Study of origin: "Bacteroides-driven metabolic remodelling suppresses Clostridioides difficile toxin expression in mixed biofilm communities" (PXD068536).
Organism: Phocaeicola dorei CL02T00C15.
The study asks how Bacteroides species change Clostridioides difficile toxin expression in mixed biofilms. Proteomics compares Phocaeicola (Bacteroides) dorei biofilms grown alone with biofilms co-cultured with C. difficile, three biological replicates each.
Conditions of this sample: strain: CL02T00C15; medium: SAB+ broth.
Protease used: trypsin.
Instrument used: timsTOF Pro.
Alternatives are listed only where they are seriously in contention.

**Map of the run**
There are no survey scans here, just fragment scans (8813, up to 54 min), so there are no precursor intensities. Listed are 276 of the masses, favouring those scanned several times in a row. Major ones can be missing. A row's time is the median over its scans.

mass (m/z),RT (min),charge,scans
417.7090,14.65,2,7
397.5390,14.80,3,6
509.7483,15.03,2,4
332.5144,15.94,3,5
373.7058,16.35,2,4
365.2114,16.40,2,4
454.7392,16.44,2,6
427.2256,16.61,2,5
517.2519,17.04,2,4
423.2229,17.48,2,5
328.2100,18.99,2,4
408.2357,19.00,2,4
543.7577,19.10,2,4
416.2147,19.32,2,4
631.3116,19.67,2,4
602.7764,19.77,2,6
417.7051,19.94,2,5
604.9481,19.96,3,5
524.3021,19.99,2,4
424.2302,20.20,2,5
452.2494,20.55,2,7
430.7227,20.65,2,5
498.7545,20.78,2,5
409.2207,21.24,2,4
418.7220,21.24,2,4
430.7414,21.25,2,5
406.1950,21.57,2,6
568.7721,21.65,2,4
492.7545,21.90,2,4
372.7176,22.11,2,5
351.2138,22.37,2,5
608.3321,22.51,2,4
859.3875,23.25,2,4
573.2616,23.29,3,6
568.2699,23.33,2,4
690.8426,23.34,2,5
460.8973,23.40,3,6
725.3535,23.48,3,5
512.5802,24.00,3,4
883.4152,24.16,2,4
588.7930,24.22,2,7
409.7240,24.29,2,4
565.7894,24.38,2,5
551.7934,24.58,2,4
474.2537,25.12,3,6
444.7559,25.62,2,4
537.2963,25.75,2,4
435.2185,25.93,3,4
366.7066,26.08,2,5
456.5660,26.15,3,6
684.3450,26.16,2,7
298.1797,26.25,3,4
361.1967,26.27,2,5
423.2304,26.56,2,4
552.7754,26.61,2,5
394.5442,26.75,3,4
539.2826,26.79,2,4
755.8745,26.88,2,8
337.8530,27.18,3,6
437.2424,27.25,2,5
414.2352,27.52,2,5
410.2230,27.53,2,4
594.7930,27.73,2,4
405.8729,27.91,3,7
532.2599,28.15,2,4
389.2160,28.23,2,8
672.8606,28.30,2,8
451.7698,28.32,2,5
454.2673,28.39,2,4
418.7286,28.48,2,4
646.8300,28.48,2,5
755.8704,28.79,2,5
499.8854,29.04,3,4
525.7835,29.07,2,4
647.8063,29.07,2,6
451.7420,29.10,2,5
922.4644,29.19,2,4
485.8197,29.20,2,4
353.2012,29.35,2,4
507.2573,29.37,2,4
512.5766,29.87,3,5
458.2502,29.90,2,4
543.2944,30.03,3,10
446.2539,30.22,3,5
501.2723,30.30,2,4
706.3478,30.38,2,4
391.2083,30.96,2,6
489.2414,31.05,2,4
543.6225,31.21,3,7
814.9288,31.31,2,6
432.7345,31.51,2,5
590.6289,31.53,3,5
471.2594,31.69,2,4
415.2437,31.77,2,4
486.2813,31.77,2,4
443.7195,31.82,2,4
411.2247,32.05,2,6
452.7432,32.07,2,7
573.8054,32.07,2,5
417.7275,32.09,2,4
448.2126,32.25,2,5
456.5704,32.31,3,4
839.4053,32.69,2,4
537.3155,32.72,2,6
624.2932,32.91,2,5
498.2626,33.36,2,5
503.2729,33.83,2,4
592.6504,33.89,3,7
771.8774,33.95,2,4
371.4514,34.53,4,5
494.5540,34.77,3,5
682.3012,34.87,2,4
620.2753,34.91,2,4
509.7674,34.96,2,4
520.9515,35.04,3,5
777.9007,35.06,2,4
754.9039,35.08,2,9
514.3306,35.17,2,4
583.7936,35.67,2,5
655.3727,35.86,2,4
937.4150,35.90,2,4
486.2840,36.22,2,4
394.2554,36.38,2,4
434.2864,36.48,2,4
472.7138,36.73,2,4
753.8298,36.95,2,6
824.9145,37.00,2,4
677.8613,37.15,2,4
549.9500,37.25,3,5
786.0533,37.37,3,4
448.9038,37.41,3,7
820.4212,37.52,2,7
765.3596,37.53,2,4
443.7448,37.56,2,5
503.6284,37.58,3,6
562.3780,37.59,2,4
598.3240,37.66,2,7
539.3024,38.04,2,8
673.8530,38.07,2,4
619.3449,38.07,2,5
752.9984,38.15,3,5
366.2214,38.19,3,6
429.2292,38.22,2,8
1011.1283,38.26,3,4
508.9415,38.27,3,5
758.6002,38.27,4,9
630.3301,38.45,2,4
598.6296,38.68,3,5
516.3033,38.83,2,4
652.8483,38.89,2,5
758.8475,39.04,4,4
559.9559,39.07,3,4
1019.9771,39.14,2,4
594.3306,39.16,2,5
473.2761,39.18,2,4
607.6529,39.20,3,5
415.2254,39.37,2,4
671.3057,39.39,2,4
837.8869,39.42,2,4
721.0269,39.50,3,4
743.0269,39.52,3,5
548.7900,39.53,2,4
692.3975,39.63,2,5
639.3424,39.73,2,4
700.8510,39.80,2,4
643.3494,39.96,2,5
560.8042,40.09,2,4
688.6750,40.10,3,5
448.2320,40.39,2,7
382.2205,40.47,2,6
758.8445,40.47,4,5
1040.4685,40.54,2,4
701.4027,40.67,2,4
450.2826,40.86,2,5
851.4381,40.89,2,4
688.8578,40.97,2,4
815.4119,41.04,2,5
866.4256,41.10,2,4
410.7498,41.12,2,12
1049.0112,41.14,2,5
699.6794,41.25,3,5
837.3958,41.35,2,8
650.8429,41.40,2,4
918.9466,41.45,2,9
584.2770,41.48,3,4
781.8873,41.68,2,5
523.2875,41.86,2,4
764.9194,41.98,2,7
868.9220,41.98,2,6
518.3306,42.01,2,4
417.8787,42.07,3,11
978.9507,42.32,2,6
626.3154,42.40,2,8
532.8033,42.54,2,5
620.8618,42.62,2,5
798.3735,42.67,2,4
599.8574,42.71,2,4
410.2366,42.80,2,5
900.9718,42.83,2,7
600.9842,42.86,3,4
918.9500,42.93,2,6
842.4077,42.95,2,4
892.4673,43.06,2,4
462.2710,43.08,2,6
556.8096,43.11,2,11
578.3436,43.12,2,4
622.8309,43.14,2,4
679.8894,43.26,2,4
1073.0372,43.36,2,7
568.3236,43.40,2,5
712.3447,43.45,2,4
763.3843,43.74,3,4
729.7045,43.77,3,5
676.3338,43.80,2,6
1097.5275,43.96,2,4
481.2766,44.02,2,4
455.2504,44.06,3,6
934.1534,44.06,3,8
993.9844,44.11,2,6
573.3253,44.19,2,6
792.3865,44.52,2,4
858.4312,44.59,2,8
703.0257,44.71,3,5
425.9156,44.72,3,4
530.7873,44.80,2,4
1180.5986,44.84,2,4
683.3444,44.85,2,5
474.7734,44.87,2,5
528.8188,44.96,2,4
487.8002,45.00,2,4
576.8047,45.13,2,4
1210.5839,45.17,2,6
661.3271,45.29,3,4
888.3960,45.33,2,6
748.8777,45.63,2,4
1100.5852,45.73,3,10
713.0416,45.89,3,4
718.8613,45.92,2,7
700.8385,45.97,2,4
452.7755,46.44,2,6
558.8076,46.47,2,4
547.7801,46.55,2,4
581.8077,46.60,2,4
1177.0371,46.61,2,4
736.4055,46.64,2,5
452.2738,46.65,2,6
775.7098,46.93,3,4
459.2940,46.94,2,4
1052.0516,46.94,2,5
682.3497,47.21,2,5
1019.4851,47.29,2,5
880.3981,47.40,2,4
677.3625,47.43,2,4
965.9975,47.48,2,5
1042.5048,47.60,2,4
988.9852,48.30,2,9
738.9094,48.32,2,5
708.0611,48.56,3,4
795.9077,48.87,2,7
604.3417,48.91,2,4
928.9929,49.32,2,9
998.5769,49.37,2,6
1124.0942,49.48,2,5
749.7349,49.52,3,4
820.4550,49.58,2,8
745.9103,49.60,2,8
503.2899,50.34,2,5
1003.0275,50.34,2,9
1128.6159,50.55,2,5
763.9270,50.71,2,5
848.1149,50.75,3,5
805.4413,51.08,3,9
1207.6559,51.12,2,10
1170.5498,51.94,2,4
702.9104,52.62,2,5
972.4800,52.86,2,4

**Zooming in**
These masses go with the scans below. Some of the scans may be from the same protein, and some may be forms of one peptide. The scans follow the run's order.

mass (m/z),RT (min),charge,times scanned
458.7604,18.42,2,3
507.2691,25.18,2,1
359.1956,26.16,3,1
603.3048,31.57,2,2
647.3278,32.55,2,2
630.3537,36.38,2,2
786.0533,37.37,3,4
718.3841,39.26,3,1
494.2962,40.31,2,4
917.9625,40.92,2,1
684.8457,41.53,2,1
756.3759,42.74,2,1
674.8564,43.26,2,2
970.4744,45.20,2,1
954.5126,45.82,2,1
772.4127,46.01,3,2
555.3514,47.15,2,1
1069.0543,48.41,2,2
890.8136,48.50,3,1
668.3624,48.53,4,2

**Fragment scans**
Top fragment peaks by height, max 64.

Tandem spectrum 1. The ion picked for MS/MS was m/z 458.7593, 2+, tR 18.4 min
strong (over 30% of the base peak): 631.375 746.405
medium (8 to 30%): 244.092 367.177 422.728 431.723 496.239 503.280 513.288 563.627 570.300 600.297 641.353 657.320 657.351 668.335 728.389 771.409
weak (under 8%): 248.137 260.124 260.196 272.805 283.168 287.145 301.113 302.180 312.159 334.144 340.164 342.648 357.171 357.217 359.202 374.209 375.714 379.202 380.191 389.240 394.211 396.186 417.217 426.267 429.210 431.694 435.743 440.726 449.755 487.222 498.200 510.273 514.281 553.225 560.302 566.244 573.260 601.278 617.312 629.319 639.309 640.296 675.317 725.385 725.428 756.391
Matched peaks: no ion series assigned
Leading candidate: none found

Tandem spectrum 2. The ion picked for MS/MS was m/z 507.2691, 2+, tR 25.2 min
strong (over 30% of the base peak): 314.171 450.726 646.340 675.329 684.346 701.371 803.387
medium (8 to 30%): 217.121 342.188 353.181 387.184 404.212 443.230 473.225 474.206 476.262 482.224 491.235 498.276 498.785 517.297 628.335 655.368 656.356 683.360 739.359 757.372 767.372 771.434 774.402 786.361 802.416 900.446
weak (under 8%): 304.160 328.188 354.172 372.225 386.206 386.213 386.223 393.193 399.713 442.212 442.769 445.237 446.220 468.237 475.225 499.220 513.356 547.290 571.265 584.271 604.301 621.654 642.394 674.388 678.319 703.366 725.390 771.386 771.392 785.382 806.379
Matched peaks: y2 304.160; y6-H2O 2+ 393.193; y7-NH3 2+ 442.212; y7 2+ 450.726; b4 468.237; y5 675.329; y6-H2O 785.382; y6-NH3 786.361; y6 803.387; y7 900.446
Leading candidate: IPQEEIER - 99%

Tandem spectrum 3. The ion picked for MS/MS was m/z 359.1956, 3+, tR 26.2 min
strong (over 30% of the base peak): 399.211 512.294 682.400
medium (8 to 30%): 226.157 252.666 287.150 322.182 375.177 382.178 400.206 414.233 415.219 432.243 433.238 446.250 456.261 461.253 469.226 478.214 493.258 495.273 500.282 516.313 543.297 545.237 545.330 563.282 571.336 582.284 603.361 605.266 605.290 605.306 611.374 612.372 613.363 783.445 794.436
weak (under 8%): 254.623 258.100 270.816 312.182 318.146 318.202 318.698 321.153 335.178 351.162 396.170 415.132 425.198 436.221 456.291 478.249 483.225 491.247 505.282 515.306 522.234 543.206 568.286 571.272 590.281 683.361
Matched peaks: no ion series assigned
Leading candidate: none found

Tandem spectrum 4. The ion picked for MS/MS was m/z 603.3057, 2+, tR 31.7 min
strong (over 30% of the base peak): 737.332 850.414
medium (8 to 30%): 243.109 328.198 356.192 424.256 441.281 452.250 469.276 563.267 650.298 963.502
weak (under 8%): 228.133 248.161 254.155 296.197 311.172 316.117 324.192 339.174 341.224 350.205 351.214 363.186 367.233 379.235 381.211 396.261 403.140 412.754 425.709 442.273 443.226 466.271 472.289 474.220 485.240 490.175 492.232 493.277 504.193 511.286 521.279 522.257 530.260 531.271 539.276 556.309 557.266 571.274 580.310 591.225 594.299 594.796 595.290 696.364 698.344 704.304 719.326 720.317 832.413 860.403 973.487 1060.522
Matched peaks: internal-NL 228.133; b3 243.109; y2 248.161; a4 328.198; b4 356.192; y3 363.186; y8 2+ 425.709; a5 441.281; b5-NH3 452.250; b5 469.276; y4-H2O 474.220; y4 492.232; y10 2+ 539.276; b6 556.309; y5 563.267; precursor-H2O 2+ 594.299; precursor-NH3 2+ 594.796; y6 650.298; b8-H2O 696.364; y7-H2O 719.326; y7 737.332; y8-H2O 832.413; y8 850.414; y9 963.502; y10-NH3 1060.522
Leading candidate: GANLLSSAEDTK - 99%

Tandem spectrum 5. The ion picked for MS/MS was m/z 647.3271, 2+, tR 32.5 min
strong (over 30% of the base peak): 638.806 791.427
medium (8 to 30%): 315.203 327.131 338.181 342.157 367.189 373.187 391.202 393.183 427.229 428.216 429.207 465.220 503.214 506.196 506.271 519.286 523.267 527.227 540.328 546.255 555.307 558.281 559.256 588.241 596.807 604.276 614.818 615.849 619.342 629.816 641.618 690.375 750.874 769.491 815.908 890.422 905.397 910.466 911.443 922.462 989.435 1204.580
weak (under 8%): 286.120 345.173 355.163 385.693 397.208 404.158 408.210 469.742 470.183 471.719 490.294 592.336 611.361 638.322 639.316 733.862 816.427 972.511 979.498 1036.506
Matched peaks: b4-NH3 355.163; y4 490.294; y11 2+ 596.807; b6 604.276; y5 619.342; precursor-H2O 2+ 638.322; precursor-NH3 2+ 638.806; y6 690.375; y7 791.427; b9 905.397; y8 922.462; b10-NH3 989.435; y9 1036.506
Leading candidate: TGVNMTAETTLR - 99%

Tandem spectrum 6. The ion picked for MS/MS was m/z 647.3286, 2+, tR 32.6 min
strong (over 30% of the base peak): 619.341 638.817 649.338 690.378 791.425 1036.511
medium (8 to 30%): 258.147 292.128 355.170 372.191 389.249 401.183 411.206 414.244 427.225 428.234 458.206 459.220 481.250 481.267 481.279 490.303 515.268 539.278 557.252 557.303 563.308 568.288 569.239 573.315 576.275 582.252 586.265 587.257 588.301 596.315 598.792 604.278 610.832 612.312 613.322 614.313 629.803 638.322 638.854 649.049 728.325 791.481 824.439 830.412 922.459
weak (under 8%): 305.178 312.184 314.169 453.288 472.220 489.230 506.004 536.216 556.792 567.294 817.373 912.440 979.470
The same precursor as scan 5 and at about the same time. Shared peaks include scan 5's b6, y4, y5, y6, y7, y8 and y9.
Matched peaks: b3 258.147; b4 372.191; y3 389.249; y4 490.303; y10 2+ 568.288; b6-H2O 586.265; b6-NH3 587.257; y11-NH3 2+ 588.301; b6 604.278; y5 619.341; precursor-H2O 2+ 638.322; precursor-NH3 2+ 638.817; y6 690.378; y7 791.425; y8 922.459; y9 1036.511
Leading candidate: TGVNMTAETTLR - 99%

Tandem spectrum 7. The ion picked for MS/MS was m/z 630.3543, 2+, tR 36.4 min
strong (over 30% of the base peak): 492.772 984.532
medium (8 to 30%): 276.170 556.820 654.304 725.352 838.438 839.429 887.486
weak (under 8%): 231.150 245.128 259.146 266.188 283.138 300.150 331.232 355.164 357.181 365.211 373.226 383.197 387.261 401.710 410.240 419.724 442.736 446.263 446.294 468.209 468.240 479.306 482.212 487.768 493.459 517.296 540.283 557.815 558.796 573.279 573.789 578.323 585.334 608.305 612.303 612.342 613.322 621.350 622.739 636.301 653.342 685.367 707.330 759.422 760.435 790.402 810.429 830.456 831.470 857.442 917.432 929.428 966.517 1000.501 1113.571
Matched peaks: b2-NH3 259.146; b2 276.170; y3 331.232; b3 373.226; y4 446.263; y10 2+ 492.772; y5 517.296; y11 2+ 556.820; b6-H2O 612.303; precursor-H2O 2+ 621.350; y7 759.422; y8 830.456; y9 887.486; y10-H2O 966.517; y10 984.532; b10 1000.501
Leading candidate: FKPGAELADAIK - 99%

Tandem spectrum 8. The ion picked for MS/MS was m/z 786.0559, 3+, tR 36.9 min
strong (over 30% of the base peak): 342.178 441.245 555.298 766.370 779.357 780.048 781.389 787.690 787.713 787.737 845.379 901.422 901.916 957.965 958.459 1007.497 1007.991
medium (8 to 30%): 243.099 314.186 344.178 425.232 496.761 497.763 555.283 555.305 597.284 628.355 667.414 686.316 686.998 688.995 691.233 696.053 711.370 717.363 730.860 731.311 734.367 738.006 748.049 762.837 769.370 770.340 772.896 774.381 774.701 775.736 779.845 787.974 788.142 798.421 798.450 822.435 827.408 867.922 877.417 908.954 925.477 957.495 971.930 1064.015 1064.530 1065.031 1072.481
Matched peaks: a3 314.186; b3 342.178; b4 441.245; b9 2+ 496.761; y10 2+ 597.284; b6 667.414; y14 2+ 779.845; precursor-H2O 3+ 780.048; b7 798.450; y15 2+ 845.379; y16 2+ 901.916; y17 2+ 958.459; y18 2+ 1007.991; y19 2+ 1064.530; y19 2+ M+1 1065.031
Leading candidate: NNIVLLMGHGNPDENYNAN[Deamidated]KK - 20% / NNIVLLMGHGNPDENYN[Deamidated]ANKK - 20% / NNIVLLMGHGNPDEN[Deamidated]YNANKK - 15% / NNIVLLMGHGNPDENYNANKK as its M+1 isotope - 5%

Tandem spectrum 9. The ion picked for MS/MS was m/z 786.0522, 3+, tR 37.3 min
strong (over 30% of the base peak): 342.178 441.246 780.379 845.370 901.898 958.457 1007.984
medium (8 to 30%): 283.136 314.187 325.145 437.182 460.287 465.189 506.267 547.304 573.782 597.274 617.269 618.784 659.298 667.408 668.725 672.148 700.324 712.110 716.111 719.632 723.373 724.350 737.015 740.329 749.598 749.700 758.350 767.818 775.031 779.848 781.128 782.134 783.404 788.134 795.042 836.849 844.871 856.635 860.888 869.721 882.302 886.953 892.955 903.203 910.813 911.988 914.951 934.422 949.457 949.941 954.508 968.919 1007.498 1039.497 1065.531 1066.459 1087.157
Matched peaks: a3 314.187; b3-NH3 325.145; b3 342.178; b4 441.246; y4 460.287; b11-NH3 2+ 573.782; y10 2+ 597.274; b6 667.408; y14 2+ 779.848; precursor-NH3 3+ 780.379; y15-NH3 2+ 836.849; y15 2+ 845.370; y16 2+ 901.898; y17-H2O 2+ 949.457; y17-NH3 2+ 949.941; y17 2+ 958.457; y18 2+ 1007.984
Leading candidate: NNIVLLMGHGNPDENYN[Deamidated]ANKK - 60% / NNIVLLMGHGNPDEN[Deamidated]YNANKK - 15%

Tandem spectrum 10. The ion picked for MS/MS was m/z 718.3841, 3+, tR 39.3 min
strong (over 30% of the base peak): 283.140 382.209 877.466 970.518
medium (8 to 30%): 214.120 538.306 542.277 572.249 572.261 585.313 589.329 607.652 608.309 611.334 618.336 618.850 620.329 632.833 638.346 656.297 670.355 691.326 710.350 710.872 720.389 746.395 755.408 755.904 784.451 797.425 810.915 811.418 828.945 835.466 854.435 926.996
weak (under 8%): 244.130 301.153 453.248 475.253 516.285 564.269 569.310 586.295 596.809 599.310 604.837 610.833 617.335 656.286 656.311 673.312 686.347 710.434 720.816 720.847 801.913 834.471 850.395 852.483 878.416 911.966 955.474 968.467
Matched peaks: b2 214.120; b3-H2O 283.140; b3 301.153; b4-H2O 382.209; internal-PFGIT 516.285; y10 2+ 569.310; y11-H2O 2+ 610.833; internal-PFGITT 617.335; y17 3+ 618.336; y12 2+ 670.355; y14-H2O 2+ 746.395; y14 2+ 755.408; y14 2+ M+1 755.904; y7 797.425; y15 2+ 828.945; y16 2+ 877.466; y17 2+ 926.996; y18 2+ 970.518
Leading candidate: NVSVPFGITTPDKPHISSTR - 90%

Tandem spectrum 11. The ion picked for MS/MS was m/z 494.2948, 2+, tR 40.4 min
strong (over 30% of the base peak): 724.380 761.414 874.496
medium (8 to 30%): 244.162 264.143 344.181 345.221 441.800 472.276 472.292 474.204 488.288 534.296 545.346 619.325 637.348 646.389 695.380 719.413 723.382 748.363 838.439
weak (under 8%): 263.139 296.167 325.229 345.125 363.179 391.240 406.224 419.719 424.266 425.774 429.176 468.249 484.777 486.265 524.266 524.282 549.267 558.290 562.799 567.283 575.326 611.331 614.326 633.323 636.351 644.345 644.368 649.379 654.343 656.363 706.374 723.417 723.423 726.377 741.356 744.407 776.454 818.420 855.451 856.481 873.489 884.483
Matched peaks: no ion series assigned
Leading candidate: no reliable match

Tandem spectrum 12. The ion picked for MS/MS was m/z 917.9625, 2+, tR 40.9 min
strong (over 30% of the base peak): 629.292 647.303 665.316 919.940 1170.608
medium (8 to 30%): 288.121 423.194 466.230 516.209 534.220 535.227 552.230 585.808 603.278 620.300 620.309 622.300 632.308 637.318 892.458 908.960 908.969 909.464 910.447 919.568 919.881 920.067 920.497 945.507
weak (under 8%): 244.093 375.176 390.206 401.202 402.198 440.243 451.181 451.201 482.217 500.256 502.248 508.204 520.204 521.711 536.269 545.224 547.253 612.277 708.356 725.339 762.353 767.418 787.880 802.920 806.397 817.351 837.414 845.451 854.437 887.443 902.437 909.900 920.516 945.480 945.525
Matched peaks: internal-ADG 244.093; b3 288.121; b4 451.181; y10-NH3 2+ 500.256; b5-H2O 534.220; b5 552.230; y12 2+ 585.808; y6 632.308; a6 637.318; b6-H2O 647.303; b6 665.316; b7 762.353; precursor-H2O 2+ 908.960; precursor-NH3 2+ 909.464; y9 945.507; y12 1170.608
Leading candidate: EGTYTIPGATIVADGQNK - 90%

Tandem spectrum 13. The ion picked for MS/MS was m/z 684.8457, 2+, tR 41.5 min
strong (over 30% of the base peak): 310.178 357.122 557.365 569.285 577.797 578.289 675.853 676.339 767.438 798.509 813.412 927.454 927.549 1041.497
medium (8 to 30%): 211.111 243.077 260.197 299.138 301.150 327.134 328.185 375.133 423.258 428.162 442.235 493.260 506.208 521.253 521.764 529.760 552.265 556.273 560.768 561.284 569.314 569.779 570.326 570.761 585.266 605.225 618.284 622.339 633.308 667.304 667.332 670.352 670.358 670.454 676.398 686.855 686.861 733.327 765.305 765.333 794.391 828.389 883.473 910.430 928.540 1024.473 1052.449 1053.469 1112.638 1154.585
Matched peaks: y2 310.178; b3 328.185; y3 423.258; b4 442.235; y8 2+ 521.253; b5 556.273; y9-NH3 2+ 569.285; y4 570.326; y9 2+ 577.797; b6-NH3 667.304; y5-H2O 667.332; precursor-NH3 2+ 676.339; y6 813.412; y7-NH3 910.430; y7 927.454; y8-NH3 1024.473; y8 1041.497; y9 1154.585
Leading candidate: DVLNNQDFIYK - 99%

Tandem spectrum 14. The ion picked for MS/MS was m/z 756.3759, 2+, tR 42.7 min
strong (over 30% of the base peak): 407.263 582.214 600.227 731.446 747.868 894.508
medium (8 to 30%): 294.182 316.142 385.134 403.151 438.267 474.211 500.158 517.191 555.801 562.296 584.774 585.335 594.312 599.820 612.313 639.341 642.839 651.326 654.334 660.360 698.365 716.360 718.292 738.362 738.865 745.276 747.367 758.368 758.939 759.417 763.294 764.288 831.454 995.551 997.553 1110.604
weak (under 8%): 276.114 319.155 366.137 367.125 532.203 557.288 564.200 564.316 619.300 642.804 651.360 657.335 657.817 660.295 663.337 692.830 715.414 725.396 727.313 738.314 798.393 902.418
Matched peaks: y2 294.182; b4-H2O 385.134; b4 403.151; y3 407.263; b5-NH3 500.158; b5 517.191; b6-H2O 600.227; y11-H2O 2+ 654.334; y11 2+ 663.337; y6 731.446; precursor-H2O 2+ 747.367; precursor-NH3 2+ 747.868; b7-H2O 763.294; b7-NH3 764.288; y7 894.508; y8 995.551
Leading candidate: EGSENTYPQVLFK - 99%

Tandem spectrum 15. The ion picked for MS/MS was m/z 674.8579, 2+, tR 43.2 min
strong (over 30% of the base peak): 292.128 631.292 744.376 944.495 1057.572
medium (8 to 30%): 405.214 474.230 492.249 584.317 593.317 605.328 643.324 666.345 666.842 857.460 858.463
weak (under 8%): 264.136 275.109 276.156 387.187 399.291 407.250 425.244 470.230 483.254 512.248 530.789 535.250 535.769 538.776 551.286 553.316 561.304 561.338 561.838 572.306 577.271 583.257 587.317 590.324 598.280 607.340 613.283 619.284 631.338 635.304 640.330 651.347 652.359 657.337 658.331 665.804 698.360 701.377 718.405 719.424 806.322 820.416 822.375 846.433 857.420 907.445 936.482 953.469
Matched peaks: a2 264.136; y2 276.156; b2 292.128; y3-H2O 387.187; b3 405.214; b4-H2O 474.230; b4 492.249; y10-H2O 2+ 584.317; b5-H2O 587.317; y10 2+ 593.317; b5 605.328; y5-H2O 613.283; y5 631.292; precursor-NH3 2+ 666.345; b6-NH3 701.377; b6 718.405; y6 744.376; y7 857.460; b8 944.495; y9 1057.572
Leading candidate: YQISLLPEEEK - 99%

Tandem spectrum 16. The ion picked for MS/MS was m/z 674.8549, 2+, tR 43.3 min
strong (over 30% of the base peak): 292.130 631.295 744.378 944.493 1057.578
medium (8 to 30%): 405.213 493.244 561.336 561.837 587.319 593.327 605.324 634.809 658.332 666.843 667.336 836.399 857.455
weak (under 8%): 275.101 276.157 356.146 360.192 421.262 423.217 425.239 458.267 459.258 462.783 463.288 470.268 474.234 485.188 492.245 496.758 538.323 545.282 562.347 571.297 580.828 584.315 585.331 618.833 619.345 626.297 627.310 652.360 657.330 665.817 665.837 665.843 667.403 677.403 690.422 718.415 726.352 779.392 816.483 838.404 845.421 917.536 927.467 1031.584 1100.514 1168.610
Same precursor as scan 15 and at about the same time. The peaks in common include that scan's b5, b6, y2, y5, y6, y7, y9 and y10 2+.
Matched peaks: b2-NH3 275.101; y2 276.157; b2 292.130; internal-PEE 356.146; b3 405.213; b4-H2O 474.234; internal-PEEE 485.188; b4 492.245; y10-H2O 2+ 584.315; b5-H2O 587.319; y10 2+ 593.327; b5 605.324; y5 631.295; precursor-H2O 2+ 665.843; a6 690.422; b6 718.415; y6 744.378; y7 857.455; y9 1057.578; y10-NH3 1168.610
Leading candidate: YQISLLPEEEK - 99%

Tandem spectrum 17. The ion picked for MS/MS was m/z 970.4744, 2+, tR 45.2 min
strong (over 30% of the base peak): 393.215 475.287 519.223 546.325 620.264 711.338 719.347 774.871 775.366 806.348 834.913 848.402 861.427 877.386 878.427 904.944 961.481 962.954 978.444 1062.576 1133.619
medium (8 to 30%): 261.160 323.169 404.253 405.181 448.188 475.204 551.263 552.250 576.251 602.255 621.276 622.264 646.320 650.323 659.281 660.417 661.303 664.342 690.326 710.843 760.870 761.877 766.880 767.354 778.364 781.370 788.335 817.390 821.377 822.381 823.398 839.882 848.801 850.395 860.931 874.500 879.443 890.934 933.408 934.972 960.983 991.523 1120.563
Matched peaks: no ion series assigned
Leading candidate: no reliable match

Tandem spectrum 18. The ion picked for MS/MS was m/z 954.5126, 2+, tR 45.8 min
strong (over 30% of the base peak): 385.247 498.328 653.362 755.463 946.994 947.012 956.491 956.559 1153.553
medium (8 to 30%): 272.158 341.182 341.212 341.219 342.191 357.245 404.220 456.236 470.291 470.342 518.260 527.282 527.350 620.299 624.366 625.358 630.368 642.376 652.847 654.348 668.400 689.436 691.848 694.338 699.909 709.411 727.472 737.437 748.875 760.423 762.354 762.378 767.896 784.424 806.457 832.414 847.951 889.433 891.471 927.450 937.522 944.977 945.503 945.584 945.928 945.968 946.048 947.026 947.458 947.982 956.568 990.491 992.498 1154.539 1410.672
Matched peaks: b3 272.158; internal-GLIG 341.219; b4 385.247; y3 404.220; b5 498.328; y5 518.260; b7-H2O 624.366; b7 642.376; a8 727.472; b8 755.463; y15 2+ 762.378; y8 832.414; y9 889.433; precursor-H2O 2+ 945.503; y10 990.491; y11 1153.553; y14 1410.672
Leading candidate: ITGLIGSIYTGNVTGGEQK - 99%

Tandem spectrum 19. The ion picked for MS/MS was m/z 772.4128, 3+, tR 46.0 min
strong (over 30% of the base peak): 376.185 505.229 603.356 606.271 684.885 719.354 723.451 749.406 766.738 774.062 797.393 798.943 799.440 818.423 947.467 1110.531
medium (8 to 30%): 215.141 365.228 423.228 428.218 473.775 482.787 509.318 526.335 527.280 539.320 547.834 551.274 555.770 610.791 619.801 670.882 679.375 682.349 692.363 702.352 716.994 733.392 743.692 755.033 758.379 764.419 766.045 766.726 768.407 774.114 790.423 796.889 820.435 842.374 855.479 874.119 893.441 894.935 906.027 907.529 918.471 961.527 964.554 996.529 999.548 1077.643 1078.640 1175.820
Matched peaks: internal-TL 215.141; y4 376.185; b10-H2O 2+ 473.775; b10 2+ 482.787; y5 505.229; b5 509.318; b11 2+ 539.320; y10 2+ 555.770; b12 2+ 603.356; y6 606.271; y11-H2O 2+ 610.791; y11 2+ 619.801; b13 2+ 684.885; y7 719.354; b7 723.451; b14 2+ 749.406; precursor-NH3 3+ 766.738; b15-NH3 2+ 790.423; y15 2+ 796.889; y15 2+ M+1 797.393; b15 2+ 798.943; b15 2+ M+1 799.440; y8 818.423; b16 2+ 855.479; b9 907.529; y9 947.467; b18-H2O 2+ 961.527; b10 964.554; b11 1077.643; b11 M+1 1078.640; y10 1110.531
Leading candidate: RPGVVTLPSGLQYEVITEGN[Deamidated]GK - 90%

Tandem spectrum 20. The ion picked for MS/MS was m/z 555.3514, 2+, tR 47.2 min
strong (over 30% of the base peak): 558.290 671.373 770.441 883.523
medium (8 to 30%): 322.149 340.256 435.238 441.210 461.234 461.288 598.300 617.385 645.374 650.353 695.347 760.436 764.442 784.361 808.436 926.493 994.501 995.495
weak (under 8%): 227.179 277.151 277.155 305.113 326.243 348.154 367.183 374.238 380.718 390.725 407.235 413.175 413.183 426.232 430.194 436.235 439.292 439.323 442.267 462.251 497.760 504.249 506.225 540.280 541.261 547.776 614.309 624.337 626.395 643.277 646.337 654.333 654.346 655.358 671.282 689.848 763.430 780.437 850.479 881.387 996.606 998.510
Matched peaks: b2 227.179; internal-LLV 326.243; b3 340.256; b4 439.323; y8 2+ 442.267; y4 461.234; y5-H2O 540.280; y5-NH3 541.261; y5 558.290; y6-NH3 654.346; y6 671.373; y7 770.441; y8 883.523; y9 996.606
Leading candidate: LLLVLPEANK - 99%

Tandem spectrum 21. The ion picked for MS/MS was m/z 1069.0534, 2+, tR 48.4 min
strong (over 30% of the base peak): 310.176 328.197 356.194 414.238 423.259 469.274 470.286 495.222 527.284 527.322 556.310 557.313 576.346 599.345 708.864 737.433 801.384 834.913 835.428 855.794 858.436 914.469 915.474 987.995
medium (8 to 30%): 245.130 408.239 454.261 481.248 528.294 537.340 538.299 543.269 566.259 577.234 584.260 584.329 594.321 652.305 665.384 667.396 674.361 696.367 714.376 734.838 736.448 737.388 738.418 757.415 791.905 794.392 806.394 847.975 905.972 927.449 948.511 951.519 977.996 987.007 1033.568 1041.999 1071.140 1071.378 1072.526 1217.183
Relative to scan 4, the neutral mass is about 931.50 Da heavier. The peaks in common include that scan's b4, b5 and b6.
Matched peaks: y2 310.176; a4 328.197; b4 356.194; y3 423.259; b5 469.274; b6-H2O 538.299; b6 556.310; y5 665.384; b8-H2O 696.367; b8 714.376; b16 2+ 801.384; y15 2+ 834.913; b18 2+ 914.469; b19-H2O 2+ 987.007
Leading candidate: GANLLSSAEDTKDVAEILYK - 90%

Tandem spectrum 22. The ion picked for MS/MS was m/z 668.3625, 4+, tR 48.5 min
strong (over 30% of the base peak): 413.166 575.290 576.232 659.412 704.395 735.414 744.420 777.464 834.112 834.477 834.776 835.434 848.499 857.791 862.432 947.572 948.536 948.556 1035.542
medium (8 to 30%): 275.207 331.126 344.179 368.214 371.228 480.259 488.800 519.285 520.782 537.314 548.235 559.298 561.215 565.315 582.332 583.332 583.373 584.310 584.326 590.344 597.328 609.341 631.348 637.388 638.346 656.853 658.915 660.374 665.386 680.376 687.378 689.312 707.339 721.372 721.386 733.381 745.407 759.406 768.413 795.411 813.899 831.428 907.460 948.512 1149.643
Matched peaks: y2 275.207; internal-NTD 331.126; b7 2+ 368.214; internal-PGEE 413.166; y15 3+ 575.290; internal-PGEEY 576.232; y5 590.344; b13 2+ 680.376; y6-NH3 687.378; internal-PGEEYL 689.312; y6 704.395; b7 735.414; y14 2+ 813.899; y22 3+ 834.112; b8 834.477; y7 835.434; y23 3+ 857.791; y15 2+ 862.432; b9 947.572; y8 948.512; y9 1035.542
Leading candidate: VAVQSLHVIPGEEYLSLMNTDVKK - 99%

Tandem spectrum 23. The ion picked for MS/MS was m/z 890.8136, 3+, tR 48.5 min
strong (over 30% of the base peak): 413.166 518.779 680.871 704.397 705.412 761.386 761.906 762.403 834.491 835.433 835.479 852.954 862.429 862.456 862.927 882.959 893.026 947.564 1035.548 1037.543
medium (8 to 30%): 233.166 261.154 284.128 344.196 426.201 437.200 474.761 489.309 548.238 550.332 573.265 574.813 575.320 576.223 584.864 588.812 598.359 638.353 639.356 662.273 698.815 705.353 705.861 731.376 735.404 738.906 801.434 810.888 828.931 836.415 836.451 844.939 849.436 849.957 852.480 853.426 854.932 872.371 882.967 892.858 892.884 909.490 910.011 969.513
The same neutral mass as scan 22, in a different charge state and at about the same time. The peaks in common include that scan's b7, b8, b9, y6, y7, y9 and y15 2+.
Matched peaks: internal-PGEE 413.166; y8 2+ 474.761; y4 489.309; y10 2+ 574.813; b6 598.359; y6 704.397; b7 735.404; b14 2+ 761.906; b14 2+ M+1 762.403; b8 834.491; y7 835.433; b16-H2O 2+ 852.954; y15-H2O 2+ 853.426; y15 2+ 862.429; y15 2+ M+1 862.927; b17-H2O 2+ 909.490; b9 947.564; y9 1035.548
Leading candidate: VAVQSLHVIPGEEYLSLMNTDVKK - 90%

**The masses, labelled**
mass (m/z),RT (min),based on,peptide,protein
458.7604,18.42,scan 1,no label,-
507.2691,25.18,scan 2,IPQEEIER,Peptidylprolyl isomerase (A0AA37KBR4)
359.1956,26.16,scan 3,no label,-
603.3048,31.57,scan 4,GANLLSSAEDTK,Heme-binding protein (A0A4R4H8T5)
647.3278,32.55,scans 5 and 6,TGVNMTAETTLR,dapA
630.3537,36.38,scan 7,FKPGAELADAIK,HU family DNA-binding protein (A0A5C6K218)
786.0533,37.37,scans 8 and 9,NNIVLLMGHGNPDENYN[Deamidated]ANKK (uncertain),"Heme-binding protein (A0A4R4H8T5), if the peptide is right"
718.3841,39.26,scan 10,NVSVPFGITTPDKPHISSTR,Linear amide C-N hydrolase (A0A858XQA4)
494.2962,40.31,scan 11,no label,-
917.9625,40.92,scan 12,EGTYTIPGATIVADGQNK,Protein BatD (A0AA37KMF0)
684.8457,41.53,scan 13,DVLNNQDFIYK,SusD/RagB family nutrient-binding outer membrane lipoprotein (A0A0K2HFU7)
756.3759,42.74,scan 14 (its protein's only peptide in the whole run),EGSENTYPQVLFK,rprX (rests on one peptide)
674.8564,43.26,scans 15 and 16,YQISLLPEEEK,SusD/RagB family nutrient-binding outer membrane lipoprotein (A0A0K2HFU7)
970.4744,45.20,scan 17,no label,-
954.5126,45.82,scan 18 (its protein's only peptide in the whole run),ITGLIGSIYTGNVTGGEQK,SPOR domain-containing protein (A0A5M5ZS21) (rests on one peptide)
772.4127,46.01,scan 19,RPGVVTLPSGLQYEVITEGN[Deamidated]GK,Peptidyl-prolyl cis-trans isomerase (A0A076II47)
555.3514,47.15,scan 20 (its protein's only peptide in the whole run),LLLVLPEANK,rplD (rests on one peptide)
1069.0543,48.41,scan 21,GANLLSSAEDTKDVAEILYK,Heme-binding protein (A0A4R4H8T5)
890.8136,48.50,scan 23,VAVQSLHVIPGEEYLSLMNTDVKK,Heme-binding protein (A0A4R4H8T5)
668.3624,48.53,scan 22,VAVQSLHVIPGEEYLSLMNTDVKK,Heme-binding protein (A0A4R4H8T5)

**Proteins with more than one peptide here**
- Scans 4, 21, 22 and 23: 3 peptides of Heme-binding protein (E1I98_05670, A0A4R4H8T5). These scans cover residues 122-145 and 160-179 of its 398 residues. Scans 8 and 9 may belong here too.
- Scans 13, 15 and 16: 2 peptides of SusD/RagB family nutrient-binding outer membrane lipoprotein (CE91St7_06630, A0A0K2HFU7). These scans cover residues 108-118 and 194-204 of its 628 residues.